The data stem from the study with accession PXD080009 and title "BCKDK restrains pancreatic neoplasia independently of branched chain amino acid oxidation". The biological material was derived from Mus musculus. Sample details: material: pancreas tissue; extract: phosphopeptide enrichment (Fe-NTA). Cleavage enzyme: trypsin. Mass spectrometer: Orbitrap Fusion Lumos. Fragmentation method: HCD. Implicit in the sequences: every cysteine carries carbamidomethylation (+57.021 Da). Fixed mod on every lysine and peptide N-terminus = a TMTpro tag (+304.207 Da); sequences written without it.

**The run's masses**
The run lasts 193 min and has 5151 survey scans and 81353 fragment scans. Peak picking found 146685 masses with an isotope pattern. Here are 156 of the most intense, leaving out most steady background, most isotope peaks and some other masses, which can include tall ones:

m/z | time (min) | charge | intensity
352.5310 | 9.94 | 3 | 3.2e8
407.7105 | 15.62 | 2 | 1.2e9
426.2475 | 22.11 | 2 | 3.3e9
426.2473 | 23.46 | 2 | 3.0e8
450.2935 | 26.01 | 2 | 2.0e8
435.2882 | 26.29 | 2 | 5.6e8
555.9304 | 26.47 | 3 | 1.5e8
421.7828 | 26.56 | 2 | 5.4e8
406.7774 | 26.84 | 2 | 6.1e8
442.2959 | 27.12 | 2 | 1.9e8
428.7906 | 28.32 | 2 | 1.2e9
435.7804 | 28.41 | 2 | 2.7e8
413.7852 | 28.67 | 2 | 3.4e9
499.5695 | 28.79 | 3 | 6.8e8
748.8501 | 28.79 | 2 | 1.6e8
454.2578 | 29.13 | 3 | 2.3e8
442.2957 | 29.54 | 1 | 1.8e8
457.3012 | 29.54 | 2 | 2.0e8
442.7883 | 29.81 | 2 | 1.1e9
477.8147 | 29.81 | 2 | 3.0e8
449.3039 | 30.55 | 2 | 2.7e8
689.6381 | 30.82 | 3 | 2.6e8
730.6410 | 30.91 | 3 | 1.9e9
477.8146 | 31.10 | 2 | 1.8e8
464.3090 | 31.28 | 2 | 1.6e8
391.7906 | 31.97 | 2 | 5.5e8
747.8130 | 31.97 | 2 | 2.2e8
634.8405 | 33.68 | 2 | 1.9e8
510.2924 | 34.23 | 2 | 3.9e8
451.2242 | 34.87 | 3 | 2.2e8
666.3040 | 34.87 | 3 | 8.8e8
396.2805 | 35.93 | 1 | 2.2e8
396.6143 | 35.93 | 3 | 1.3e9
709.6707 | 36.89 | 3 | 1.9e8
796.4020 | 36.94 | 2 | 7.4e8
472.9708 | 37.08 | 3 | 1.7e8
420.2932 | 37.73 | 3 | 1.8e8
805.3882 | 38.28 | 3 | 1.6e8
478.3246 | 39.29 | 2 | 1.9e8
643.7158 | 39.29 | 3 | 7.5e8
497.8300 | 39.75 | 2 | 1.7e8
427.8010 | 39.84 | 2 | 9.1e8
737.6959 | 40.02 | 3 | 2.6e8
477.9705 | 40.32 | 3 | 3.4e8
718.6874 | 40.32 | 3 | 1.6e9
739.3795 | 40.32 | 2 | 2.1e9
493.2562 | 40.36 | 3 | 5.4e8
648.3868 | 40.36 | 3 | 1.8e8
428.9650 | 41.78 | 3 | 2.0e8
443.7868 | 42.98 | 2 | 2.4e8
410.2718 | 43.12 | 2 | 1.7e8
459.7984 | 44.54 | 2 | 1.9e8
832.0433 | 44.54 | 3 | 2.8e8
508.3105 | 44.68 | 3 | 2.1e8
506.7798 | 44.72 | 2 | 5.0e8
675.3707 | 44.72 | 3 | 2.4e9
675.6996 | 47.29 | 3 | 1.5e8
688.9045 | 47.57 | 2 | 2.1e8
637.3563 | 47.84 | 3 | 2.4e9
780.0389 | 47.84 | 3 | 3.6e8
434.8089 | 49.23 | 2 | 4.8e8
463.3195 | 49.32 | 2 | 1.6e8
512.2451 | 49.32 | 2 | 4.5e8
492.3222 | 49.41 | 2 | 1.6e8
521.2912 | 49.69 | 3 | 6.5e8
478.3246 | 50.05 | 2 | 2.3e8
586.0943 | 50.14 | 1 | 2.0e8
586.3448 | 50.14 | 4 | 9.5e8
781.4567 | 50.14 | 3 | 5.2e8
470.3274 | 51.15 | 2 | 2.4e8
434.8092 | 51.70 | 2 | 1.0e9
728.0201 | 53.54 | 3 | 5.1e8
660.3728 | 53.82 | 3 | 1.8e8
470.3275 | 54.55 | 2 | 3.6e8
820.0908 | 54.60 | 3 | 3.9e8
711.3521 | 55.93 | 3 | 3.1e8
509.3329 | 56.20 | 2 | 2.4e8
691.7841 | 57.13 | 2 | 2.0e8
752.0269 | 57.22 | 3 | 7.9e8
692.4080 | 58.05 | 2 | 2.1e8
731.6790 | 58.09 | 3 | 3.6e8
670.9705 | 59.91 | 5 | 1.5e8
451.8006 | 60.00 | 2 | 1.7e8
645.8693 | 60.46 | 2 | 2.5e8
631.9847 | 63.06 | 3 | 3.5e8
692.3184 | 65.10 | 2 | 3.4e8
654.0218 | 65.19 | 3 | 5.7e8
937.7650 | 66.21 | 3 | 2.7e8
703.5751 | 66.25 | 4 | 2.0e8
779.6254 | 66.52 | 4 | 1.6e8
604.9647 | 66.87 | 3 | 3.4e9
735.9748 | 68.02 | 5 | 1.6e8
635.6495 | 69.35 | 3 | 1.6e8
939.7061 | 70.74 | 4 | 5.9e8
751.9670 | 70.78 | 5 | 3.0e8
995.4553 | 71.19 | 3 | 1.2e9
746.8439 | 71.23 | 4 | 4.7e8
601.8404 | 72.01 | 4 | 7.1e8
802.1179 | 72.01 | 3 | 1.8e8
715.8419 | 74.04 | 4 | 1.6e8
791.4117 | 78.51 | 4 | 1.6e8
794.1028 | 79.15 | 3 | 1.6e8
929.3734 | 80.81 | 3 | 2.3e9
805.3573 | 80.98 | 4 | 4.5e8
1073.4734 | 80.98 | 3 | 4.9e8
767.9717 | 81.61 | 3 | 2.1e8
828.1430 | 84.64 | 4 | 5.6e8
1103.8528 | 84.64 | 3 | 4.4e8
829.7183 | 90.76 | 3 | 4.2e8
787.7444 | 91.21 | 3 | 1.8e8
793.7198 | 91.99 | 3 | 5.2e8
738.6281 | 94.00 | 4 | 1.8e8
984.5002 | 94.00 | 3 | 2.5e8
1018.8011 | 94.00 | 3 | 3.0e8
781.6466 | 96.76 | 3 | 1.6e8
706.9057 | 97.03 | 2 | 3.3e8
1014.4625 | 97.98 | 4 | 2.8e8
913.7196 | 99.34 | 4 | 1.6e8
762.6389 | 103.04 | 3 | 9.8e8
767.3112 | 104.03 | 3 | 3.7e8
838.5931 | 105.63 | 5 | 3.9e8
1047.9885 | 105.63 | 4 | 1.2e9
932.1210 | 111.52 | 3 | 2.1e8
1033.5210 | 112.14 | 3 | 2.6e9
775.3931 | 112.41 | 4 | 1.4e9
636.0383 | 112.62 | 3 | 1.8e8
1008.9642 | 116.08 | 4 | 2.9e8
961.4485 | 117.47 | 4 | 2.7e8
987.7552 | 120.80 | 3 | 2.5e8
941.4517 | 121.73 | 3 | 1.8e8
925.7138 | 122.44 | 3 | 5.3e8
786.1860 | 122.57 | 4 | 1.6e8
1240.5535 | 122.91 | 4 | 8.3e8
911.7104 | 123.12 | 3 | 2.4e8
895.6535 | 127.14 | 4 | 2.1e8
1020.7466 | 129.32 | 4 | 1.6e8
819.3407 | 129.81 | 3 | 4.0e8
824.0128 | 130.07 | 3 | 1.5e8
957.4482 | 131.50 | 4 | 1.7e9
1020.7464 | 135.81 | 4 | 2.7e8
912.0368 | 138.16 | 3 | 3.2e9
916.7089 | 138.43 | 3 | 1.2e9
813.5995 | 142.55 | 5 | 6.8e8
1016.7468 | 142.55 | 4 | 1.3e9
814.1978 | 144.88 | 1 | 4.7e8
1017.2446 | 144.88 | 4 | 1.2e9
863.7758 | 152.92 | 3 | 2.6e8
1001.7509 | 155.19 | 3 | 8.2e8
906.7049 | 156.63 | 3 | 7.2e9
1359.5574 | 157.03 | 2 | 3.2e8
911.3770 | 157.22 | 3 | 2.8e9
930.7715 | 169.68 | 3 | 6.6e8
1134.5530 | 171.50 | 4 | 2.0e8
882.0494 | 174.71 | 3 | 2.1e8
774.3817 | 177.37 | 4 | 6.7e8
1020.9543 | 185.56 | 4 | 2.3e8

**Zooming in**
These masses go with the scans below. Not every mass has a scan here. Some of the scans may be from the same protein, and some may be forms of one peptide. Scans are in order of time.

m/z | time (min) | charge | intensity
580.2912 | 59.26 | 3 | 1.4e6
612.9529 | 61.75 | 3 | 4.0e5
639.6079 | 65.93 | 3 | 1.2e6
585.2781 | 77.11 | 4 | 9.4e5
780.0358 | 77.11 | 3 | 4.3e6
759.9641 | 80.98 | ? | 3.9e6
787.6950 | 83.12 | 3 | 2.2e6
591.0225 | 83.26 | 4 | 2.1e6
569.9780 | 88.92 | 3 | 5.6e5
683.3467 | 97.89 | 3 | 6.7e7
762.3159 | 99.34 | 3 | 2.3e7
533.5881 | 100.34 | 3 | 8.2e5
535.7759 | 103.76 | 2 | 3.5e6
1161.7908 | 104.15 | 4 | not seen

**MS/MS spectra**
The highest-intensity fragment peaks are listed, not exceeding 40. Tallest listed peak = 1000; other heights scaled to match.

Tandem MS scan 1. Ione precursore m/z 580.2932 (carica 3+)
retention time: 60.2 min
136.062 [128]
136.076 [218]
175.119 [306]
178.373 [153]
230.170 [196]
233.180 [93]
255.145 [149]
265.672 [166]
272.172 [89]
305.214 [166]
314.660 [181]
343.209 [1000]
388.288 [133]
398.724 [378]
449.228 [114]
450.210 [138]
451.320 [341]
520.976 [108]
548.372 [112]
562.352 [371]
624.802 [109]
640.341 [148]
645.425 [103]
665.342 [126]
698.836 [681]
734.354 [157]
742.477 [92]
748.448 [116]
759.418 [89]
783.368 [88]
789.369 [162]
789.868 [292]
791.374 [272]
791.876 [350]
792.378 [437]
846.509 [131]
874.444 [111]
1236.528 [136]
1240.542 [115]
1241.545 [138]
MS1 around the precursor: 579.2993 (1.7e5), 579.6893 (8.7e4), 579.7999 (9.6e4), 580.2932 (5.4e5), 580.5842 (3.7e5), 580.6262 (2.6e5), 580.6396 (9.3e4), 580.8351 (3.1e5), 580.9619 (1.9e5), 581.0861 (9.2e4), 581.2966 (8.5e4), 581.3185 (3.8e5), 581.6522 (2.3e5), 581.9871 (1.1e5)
Candidates:
  GESSYDRLS[Dehydrated]DAPR, probability 80%
  GESSYDRLSD[Dehydrated]APR, probability 10%
Source protein: Melanoma inhibitory activity protein 2 (Mia2, Q91ZV0)
Matched peaks (first sequence):
- 136.076: imm(Y)
- 175.119: y1+
- 255.145: y2-NH3+
- 272.172: y2+
- 305.214: intact tag
- 343.209: y3+
- 398.724: y7++
- 624.802: y11++
- 640.341: y6+
- 665.342: b4+
- 698.836: b10++
- 734.354: b11++

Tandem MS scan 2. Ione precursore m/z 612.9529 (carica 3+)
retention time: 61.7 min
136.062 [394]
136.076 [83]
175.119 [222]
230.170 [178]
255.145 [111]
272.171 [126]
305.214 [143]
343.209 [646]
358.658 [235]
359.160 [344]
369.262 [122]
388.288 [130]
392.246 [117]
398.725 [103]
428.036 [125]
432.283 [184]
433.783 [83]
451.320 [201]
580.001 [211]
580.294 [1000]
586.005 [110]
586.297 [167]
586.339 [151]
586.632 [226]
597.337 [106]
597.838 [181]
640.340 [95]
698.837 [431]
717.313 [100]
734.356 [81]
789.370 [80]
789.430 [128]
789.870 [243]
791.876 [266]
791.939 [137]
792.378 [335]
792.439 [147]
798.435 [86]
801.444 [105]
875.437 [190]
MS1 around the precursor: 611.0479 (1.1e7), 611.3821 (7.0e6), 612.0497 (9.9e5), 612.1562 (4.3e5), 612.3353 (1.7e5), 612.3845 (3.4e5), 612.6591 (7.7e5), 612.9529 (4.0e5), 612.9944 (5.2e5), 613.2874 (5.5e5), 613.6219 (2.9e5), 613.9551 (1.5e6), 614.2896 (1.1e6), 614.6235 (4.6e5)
Candidates:
  GESSYDRLS[Phospho]DAPR, probability 85%
Source protein: Melanoma inhibitory activity protein 2 (Mia2, Q91ZV0)
Matched peaks:
- 136.076: imm(Y)
- 175.119: y1+
- 255.145: y2-NH3+
- 272.171: y2+
- 305.214: intact tag
- 343.209: y3+
- 398.725: y7-H3PO4++
- 580.294: prec-H3PO4+++
- 640.340: y6-H3PO4+
- 698.837: b10-H3PO4++
- 734.356: b11-H3PO4++

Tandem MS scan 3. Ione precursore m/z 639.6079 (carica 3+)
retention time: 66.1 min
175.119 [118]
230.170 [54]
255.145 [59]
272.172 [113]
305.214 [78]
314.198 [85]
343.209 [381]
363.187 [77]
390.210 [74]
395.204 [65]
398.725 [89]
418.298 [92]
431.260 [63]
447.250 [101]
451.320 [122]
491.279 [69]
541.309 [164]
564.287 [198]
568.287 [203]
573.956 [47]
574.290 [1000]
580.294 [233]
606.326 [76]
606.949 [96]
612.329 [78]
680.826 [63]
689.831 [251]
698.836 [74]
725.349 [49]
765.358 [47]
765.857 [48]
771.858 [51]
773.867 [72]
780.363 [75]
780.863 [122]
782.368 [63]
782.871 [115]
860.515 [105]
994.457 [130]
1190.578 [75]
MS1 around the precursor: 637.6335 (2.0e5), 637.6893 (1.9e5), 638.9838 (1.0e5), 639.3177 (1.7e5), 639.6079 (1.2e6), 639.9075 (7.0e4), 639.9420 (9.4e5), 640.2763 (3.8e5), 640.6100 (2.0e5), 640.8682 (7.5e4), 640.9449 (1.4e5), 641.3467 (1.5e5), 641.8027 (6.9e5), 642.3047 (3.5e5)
Candidates:
  GES[Phospho]SYDRLS[Phospho]DAPR, probability 40%
  GESS[Phospho]YDRLS[Phospho]DAPR, probability 30%
  GESSY[Phospho]DRLS[Phospho]DAPR, probability 10%
Source protein: Melanoma inhibitory activity protein 2 (Mia2, Q91ZV0), if the peptide is right
Matched peaks (first sequence):
- 175.119: y1+
- 255.145: y2-NH3+
- 272.172: y2+
- 305.214: intact tag
- 343.209: y3+
- 398.725: y7-H3PO4++
- 491.279: b2+
- 606.949: prec-H3PO4+++

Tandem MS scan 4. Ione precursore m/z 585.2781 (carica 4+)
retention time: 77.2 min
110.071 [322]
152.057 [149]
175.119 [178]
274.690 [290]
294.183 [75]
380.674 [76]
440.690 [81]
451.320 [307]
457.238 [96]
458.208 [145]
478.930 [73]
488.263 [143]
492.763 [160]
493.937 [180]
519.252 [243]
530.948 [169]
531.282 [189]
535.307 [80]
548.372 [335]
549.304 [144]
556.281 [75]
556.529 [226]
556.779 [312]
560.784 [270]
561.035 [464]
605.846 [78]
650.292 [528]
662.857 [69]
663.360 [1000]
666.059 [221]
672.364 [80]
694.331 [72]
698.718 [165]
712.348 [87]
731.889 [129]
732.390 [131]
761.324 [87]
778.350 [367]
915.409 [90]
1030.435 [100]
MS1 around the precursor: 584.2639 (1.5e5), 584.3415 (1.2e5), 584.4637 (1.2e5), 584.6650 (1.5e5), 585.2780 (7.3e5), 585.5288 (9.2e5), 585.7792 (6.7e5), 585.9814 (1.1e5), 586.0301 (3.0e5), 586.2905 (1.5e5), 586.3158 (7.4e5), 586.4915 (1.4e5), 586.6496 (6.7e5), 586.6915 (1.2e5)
Candidates:
  GS[Phospho]RGPENLLDHQMNTER, probability 99%
Source protein: Melanoma inhibitory activity protein 2 (Mia2, Q91ZV0)
Matched peaks:
- 110.071: imm(H)
- 175.119: y1+
- 294.183: b3-H3PO4++
- 380.674: y6-H2O++
- 458.208: y7++
- 492.763: b7-H3PO4++
- 519.252: y4+
- 549.304: b8-H3PO4++
- 560.784: prec-H3PO4++++
- 561.035: prec-H3PO4++++ iso1
- 605.846: b9-H3PO4++
- 650.292: y5+
- 663.360: b10-H3PO4++
- 712.348: b10++
- 731.889: b11-H3PO4++
- 732.390: b11-H3PO4++ iso1
- 761.324: y6-NH3+
- 778.350: y6+
- 915.409: y7+
- 1030.435: y8+

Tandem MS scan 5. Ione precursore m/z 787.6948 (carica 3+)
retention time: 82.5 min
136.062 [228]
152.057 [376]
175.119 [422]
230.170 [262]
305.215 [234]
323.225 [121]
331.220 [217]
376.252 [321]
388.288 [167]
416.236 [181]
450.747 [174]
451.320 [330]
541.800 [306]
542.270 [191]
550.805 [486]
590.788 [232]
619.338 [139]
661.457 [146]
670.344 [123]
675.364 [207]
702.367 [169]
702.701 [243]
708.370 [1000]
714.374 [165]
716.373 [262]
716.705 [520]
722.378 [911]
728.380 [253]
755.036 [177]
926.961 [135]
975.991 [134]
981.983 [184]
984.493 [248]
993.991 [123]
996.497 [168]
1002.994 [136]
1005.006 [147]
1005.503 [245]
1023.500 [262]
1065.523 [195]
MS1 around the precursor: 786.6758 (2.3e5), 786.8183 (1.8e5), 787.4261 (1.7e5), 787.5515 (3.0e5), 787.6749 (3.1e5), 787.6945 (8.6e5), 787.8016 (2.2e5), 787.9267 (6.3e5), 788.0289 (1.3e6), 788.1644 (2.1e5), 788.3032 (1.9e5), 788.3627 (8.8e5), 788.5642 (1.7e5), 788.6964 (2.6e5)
Candidates:
  APSDRS[Phospho]LS[Phospho]PPWEQDRR, probability 90%
Source protein: Melanoma inhibitory activity protein 2 (Mia2, Q91ZV0)
Matched peaks:
- 175.119: y1+
- 305.215: intact tag
- 331.220: y2+
- 376.252: b1+
- 416.236: b5++
- 450.747: b6-H3PO4++
- 542.270: y8++
- 590.788: b8-H3PO4++
- 675.364: b4+
- 755.036: prec-H3PO4+++
- 1065.523: y8-H2O+

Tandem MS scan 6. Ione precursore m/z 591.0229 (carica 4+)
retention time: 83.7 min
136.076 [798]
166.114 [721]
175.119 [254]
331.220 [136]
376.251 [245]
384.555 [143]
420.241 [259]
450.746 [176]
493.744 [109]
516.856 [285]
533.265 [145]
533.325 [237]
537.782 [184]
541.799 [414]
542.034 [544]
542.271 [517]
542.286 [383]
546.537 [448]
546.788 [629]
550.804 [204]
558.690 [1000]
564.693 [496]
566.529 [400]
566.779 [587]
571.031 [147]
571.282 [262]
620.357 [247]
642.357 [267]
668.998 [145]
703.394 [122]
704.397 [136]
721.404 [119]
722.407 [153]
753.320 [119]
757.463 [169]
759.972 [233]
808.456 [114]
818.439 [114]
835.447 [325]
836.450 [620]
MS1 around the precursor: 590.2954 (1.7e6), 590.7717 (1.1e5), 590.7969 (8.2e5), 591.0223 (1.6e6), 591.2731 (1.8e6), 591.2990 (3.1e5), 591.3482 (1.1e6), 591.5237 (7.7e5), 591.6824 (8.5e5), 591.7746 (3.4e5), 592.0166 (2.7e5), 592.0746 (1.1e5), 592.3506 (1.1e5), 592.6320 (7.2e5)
Candidates:
  APS[Phospho]DRSLS[Phospho]PPWEQDRR, probability 50%
  APSDRS[Phospho]LS[Phospho]PPWEQDRR, probability 35%
Source protein: Melanoma inhibitory activity protein 2 (Mia2, Q91ZV0)
Matched peaks (first sequence):
- 166.114: y2++
- 175.119: y1+
- 331.220: y2+
- 376.251: b1+
- 450.746: b6-H3PO4++
- 493.744: y7++
- 533.265: y8-H2O++
- 542.271: y8++
- 566.529: prec-H3PO4++++
- 566.779: prec-H3PO4++++ iso1
- 753.320: int PPWEQD

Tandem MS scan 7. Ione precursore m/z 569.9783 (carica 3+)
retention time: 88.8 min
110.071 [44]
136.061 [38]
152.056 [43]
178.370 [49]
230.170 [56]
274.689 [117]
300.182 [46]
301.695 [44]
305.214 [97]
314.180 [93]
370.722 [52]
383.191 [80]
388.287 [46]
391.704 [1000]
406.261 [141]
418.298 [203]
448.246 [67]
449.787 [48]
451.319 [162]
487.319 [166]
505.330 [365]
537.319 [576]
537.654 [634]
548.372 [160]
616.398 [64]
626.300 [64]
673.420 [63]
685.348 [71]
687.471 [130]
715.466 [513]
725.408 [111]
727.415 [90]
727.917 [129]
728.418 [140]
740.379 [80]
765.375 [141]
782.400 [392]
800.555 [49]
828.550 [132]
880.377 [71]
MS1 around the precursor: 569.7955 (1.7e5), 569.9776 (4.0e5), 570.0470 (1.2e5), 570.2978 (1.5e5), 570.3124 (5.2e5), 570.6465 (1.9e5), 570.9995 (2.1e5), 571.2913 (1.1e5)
Candidates:
  LSPLLPGGGGRGS[Phospho]R, probability 90%
Source protein: Melanoma inhibitory activity protein 2 (Mia2, Q91ZV0)
Matched peaks:
- 305.214: intact tag
- 391.704: y9-H3PO4++
- 418.298: b1+
- 448.246: y10-H3PO4++
- 487.319: b2-H2O+
- 505.330: b2+
- 537.319: prec-H3PO4+++
- 537.654: prec-H3PO4+++ iso1
- 685.348: y8-H3PO4+
- 687.471: a4+
- 715.466: b4+
- 782.400: y9-H3PO4+
- 800.555: a5+
- 828.550: b5+
- 880.377: y9+

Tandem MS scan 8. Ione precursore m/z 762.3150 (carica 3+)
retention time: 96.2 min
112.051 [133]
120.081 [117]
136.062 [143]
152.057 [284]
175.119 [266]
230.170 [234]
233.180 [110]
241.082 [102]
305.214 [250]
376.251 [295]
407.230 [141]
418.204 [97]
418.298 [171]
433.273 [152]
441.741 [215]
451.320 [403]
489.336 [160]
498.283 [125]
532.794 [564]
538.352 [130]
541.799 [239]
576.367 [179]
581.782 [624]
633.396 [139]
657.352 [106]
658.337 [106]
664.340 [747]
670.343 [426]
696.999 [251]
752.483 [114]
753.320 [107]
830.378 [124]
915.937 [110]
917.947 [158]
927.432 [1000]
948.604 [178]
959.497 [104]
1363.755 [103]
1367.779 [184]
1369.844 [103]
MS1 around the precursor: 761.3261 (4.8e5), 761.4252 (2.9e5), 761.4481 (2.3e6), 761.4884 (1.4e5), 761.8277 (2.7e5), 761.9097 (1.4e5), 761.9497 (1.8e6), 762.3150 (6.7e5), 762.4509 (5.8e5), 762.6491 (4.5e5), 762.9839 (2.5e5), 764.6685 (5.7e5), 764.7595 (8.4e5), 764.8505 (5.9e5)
Candidates:
  APS[Phospho]DRS[Phospho]LS[Phospho]PPWEQDR, probability 95%
Source protein: Melanoma inhibitory activity protein 2 (Mia2, Q91ZV0)
Matched peaks:
- 175.119: y1+
- 305.214: intact tag
- 376.251: b1+
- 407.230: b5-H3PO4++
- 418.204: y3+
- 657.352: b4-H3PO4+
- 753.320: int PPWEQD
- 830.378: y6+
- 927.432: y7+

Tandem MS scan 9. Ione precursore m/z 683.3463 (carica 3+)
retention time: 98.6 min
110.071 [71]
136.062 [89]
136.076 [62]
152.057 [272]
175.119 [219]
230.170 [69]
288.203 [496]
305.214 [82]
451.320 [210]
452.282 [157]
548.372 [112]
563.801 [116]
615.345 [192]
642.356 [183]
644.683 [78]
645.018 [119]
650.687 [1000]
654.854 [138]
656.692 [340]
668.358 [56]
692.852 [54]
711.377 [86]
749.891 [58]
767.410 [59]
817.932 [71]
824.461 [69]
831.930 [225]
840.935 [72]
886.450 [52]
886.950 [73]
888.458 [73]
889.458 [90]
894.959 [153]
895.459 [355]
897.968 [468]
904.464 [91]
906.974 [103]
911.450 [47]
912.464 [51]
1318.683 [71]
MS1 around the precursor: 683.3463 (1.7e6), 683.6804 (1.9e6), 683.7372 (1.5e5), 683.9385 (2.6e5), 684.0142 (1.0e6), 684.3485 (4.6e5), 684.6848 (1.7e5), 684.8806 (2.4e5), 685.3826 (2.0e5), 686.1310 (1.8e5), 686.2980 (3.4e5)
Candidates:
  FYPNSGRLS[Phospho]GPAELR, probability 99%
Source protein: Melanoma inhibitory activity protein 2 (Mia2, Q91ZV0)
Matched peaks:
- 136.076: imm(Y)
- 175.119: y1+
- 288.203: y2+
- 305.214: intact tag
- 452.282: b1+
- 563.801: b7++
- 615.345: b2+
- 642.356: y6+
- 650.687: prec-H3PO4+++
- 654.854: b9-H3PO4++
- 668.358: y13-H3PO4++
- 711.377: y7-H3PO4+
- 749.891: y14-H3PO4++
- 767.410: b12-H3PO4++
- 824.461: y8-H3PO4+
- 831.930: b13-H3PO4++
- 895.459: b5-H2O+

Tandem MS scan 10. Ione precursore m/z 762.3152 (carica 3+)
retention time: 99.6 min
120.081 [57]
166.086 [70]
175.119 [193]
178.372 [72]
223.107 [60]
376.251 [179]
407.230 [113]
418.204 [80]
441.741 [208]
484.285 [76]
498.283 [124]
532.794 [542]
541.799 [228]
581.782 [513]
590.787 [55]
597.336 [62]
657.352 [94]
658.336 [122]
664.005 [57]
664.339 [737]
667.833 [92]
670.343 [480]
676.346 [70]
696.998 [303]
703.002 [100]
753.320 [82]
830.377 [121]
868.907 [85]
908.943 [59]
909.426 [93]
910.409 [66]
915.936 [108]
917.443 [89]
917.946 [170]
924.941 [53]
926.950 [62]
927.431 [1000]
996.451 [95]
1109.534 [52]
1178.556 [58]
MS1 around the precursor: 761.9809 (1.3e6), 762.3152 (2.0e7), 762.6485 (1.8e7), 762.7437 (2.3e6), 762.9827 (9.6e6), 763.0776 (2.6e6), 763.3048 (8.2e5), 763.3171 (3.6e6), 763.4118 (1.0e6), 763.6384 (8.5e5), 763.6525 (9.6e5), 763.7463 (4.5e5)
The same precursor as scan 8, but 3 min later. Shared peaks include scan 8's b1+, y1+, y3+, y6+ and y7+.
Candidates:
  APS[Phospho]DRS[Phospho]LS[Phospho]PPWEQDR, probability 95%
Source protein: Melanoma inhibitory activity protein 2 (Mia2, Q91ZV0)
Matched peaks:
- 175.119: y1+
- 376.251: b1+
- 407.230: b5-H3PO4++
- 418.204: y3+
- 657.352: b4-H3PO4+
- 753.320: int PPWEQD
- 830.377: y6+
- 909.426: y7-H2O+
- 910.409: y7-NH3+
- 927.431: y7+
- 996.451: y8-H3PO4+
- 1109.534: y9-H3PO4+

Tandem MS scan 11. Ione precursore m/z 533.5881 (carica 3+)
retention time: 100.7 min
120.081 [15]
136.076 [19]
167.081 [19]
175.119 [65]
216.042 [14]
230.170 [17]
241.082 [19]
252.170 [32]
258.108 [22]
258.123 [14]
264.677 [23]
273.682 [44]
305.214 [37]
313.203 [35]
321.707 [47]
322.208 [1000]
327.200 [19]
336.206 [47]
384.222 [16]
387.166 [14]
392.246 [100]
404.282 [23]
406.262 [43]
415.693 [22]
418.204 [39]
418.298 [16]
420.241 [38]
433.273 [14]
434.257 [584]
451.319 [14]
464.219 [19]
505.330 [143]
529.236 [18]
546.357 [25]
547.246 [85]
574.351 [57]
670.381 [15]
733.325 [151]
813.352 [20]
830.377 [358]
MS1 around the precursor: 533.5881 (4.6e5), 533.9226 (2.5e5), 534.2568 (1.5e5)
Against scan 8, the neutral mass is about 686.18 Da lighter. Recurring here: scan 8's y1+, y3+ and y6+.
Candidates:
  SLS[Phospho]PPWEQDR, probability 99%
Source protein: Melanoma inhibitory activity protein 2 (Mia2, Q91ZV0)
Matched peaks:
- 175.119: y1+
- 305.214: intact tag
- 392.246: b1+
- 415.693: y6++
- 418.204: y3+
- 464.219: y7++
- 505.330: b2+
- 529.236: y4-H2O+
- 547.246: y4+
- 574.351: b3-H3PO4+
- 733.325: y5+
- 813.352: y6-NH3+
- 830.377: y6+

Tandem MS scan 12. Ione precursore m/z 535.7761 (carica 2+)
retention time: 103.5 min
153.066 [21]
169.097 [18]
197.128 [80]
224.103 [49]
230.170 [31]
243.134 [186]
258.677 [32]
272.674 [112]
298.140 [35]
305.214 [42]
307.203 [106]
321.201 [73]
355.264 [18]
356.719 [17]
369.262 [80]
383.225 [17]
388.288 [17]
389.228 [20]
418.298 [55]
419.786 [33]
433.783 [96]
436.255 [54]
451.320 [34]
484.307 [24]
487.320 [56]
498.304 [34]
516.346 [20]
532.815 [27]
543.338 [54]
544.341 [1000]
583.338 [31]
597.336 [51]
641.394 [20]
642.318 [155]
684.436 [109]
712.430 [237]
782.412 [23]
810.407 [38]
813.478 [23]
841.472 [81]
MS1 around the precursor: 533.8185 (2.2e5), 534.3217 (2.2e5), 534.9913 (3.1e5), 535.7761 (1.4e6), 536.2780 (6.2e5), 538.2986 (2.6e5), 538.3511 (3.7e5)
Candidates:
  LS[Phospho]GPAEL, probability 99%
Source protein: Melanoma inhibitory activity protein 2 (Mia2, Q91ZV0)
Matched peaks:
- 169.097: int PA
- 243.134: y2-H2O+
- 298.140: int PAE
- 305.214: intact tag
- 418.298: b1+
- 487.320: b2-H3PO4+
- 544.341: b3-H3PO4+
- 641.394: b4-H3PO4+
- 642.318: b3+
- 712.430: b5-H3PO4+
- 782.412: a5+
- 810.407: b5+
- 841.472: b6-H3PO4+

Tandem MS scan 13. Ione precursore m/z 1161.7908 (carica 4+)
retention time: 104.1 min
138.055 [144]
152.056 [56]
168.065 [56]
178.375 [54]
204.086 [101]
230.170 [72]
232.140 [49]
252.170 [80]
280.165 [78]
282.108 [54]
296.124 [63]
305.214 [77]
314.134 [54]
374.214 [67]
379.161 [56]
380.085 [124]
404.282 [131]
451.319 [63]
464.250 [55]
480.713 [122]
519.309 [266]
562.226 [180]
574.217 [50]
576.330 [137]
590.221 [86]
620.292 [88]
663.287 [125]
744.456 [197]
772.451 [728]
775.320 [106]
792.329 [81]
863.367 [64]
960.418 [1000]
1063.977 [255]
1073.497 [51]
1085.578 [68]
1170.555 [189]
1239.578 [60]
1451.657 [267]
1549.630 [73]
Candidates:
  VDGPVPSEMESSGN[Deamidated]GTKDNLGNSNVPDS[Phospho]PIPAECEAAGR, probability 45%
  VDGPVPSEMESSGNGTKDNLGNSNVPDS[Phospho]PIPAECEAAGR with an M+1 precursor, probability 25%
  VDGPVPSEMESSGNGTKDNLGN[Deamidated]SNVPDS[Phospho]PIPAECEAAGR, probability 10%
  VDGPVPSEMESSGNGTKDN[Deamidated]LGNSNVPDS[Phospho]PIPAECEAAGR, probability 10%
Source protein: Melanoma inhibitory activity protein 2 (Mia2, Q91ZV0)
Matched peaks (first sequence):
- 232.140: y2+
- 296.124: int PSE-H2O
- 305.214: intact tag
- 314.134: int PSE
- 374.214: y4+
- 380.085: int PDS[Phospho]
- 404.282: b1+
- 480.713: y9++
- 519.309: b2+
- 574.217: int PSEME
- 576.330: b3+
- 590.221: int PDS[Phospho]PI
- 620.292: y12-H3PO4++
- 663.287: y6+
- 744.456: a5+
- 772.451: b5+
- 775.320: y14++
- 792.329: y7+
- 863.367: y8+
- 960.418: y9+
- 1073.497: y10+
- 1085.578: b8+
- 1170.555: y11+
- 1239.578: y12-H3PO4+
- 1451.657: y14-H3PO4+
- 1549.630: y14+

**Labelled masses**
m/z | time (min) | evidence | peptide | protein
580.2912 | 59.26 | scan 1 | GESSYDRLS[Dehydrated]DAPR (site uncertain) | Mia2
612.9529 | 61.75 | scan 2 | GESSYDRLS[Phospho]DAPR | Mia2
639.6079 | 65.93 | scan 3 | GES[Phospho]SYDRLS[Phospho]DAPR (only a guess) | Mia2, if the peptide is right
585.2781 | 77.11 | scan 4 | GS[Phospho]RGPENLLDHQMNTER | Mia2
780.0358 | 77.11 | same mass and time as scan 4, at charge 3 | GS[Phospho]RGPENLLDHQMNTER | Mia2
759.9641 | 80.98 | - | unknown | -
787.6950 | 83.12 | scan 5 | APSDRS[Phospho]LS[Phospho]PPWEQDRR | Mia2
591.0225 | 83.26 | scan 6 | APS[Phospho]DRSLS[Phospho]PPWEQDRR (site uncertain) | Mia2
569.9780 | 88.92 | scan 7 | LSPLLPGGGGRGS[Phospho]R | Mia2
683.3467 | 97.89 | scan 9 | FYPNSGRLS[Phospho]GPAELR | Mia2
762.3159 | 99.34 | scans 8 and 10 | APS[Phospho]DRS[Phospho]LS[Phospho]PPWEQDR | Mia2
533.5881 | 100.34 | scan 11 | SLS[Phospho]PPWEQDR | Mia2
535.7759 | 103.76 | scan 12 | LS[Phospho]GPAEL | Mia2
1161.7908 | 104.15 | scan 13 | VDGPVPSEMESSGN[Deamidated]GTKDNLGNSNVPDS[Phospho]PIPAECEAAGR (uncertain) | Mia2

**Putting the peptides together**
- Scans 1, 2, 4, 5, 6, 7, 8, 9, 10, 11, 12 and 13: 9 peptides of Melanoma inhibitory activity protein 2 (Mia2, Q91ZV0). These scans cover residues 1142-1198, 1220-1234 and 1244-1282 of its 1396 residues. Scan 3 may belong here too.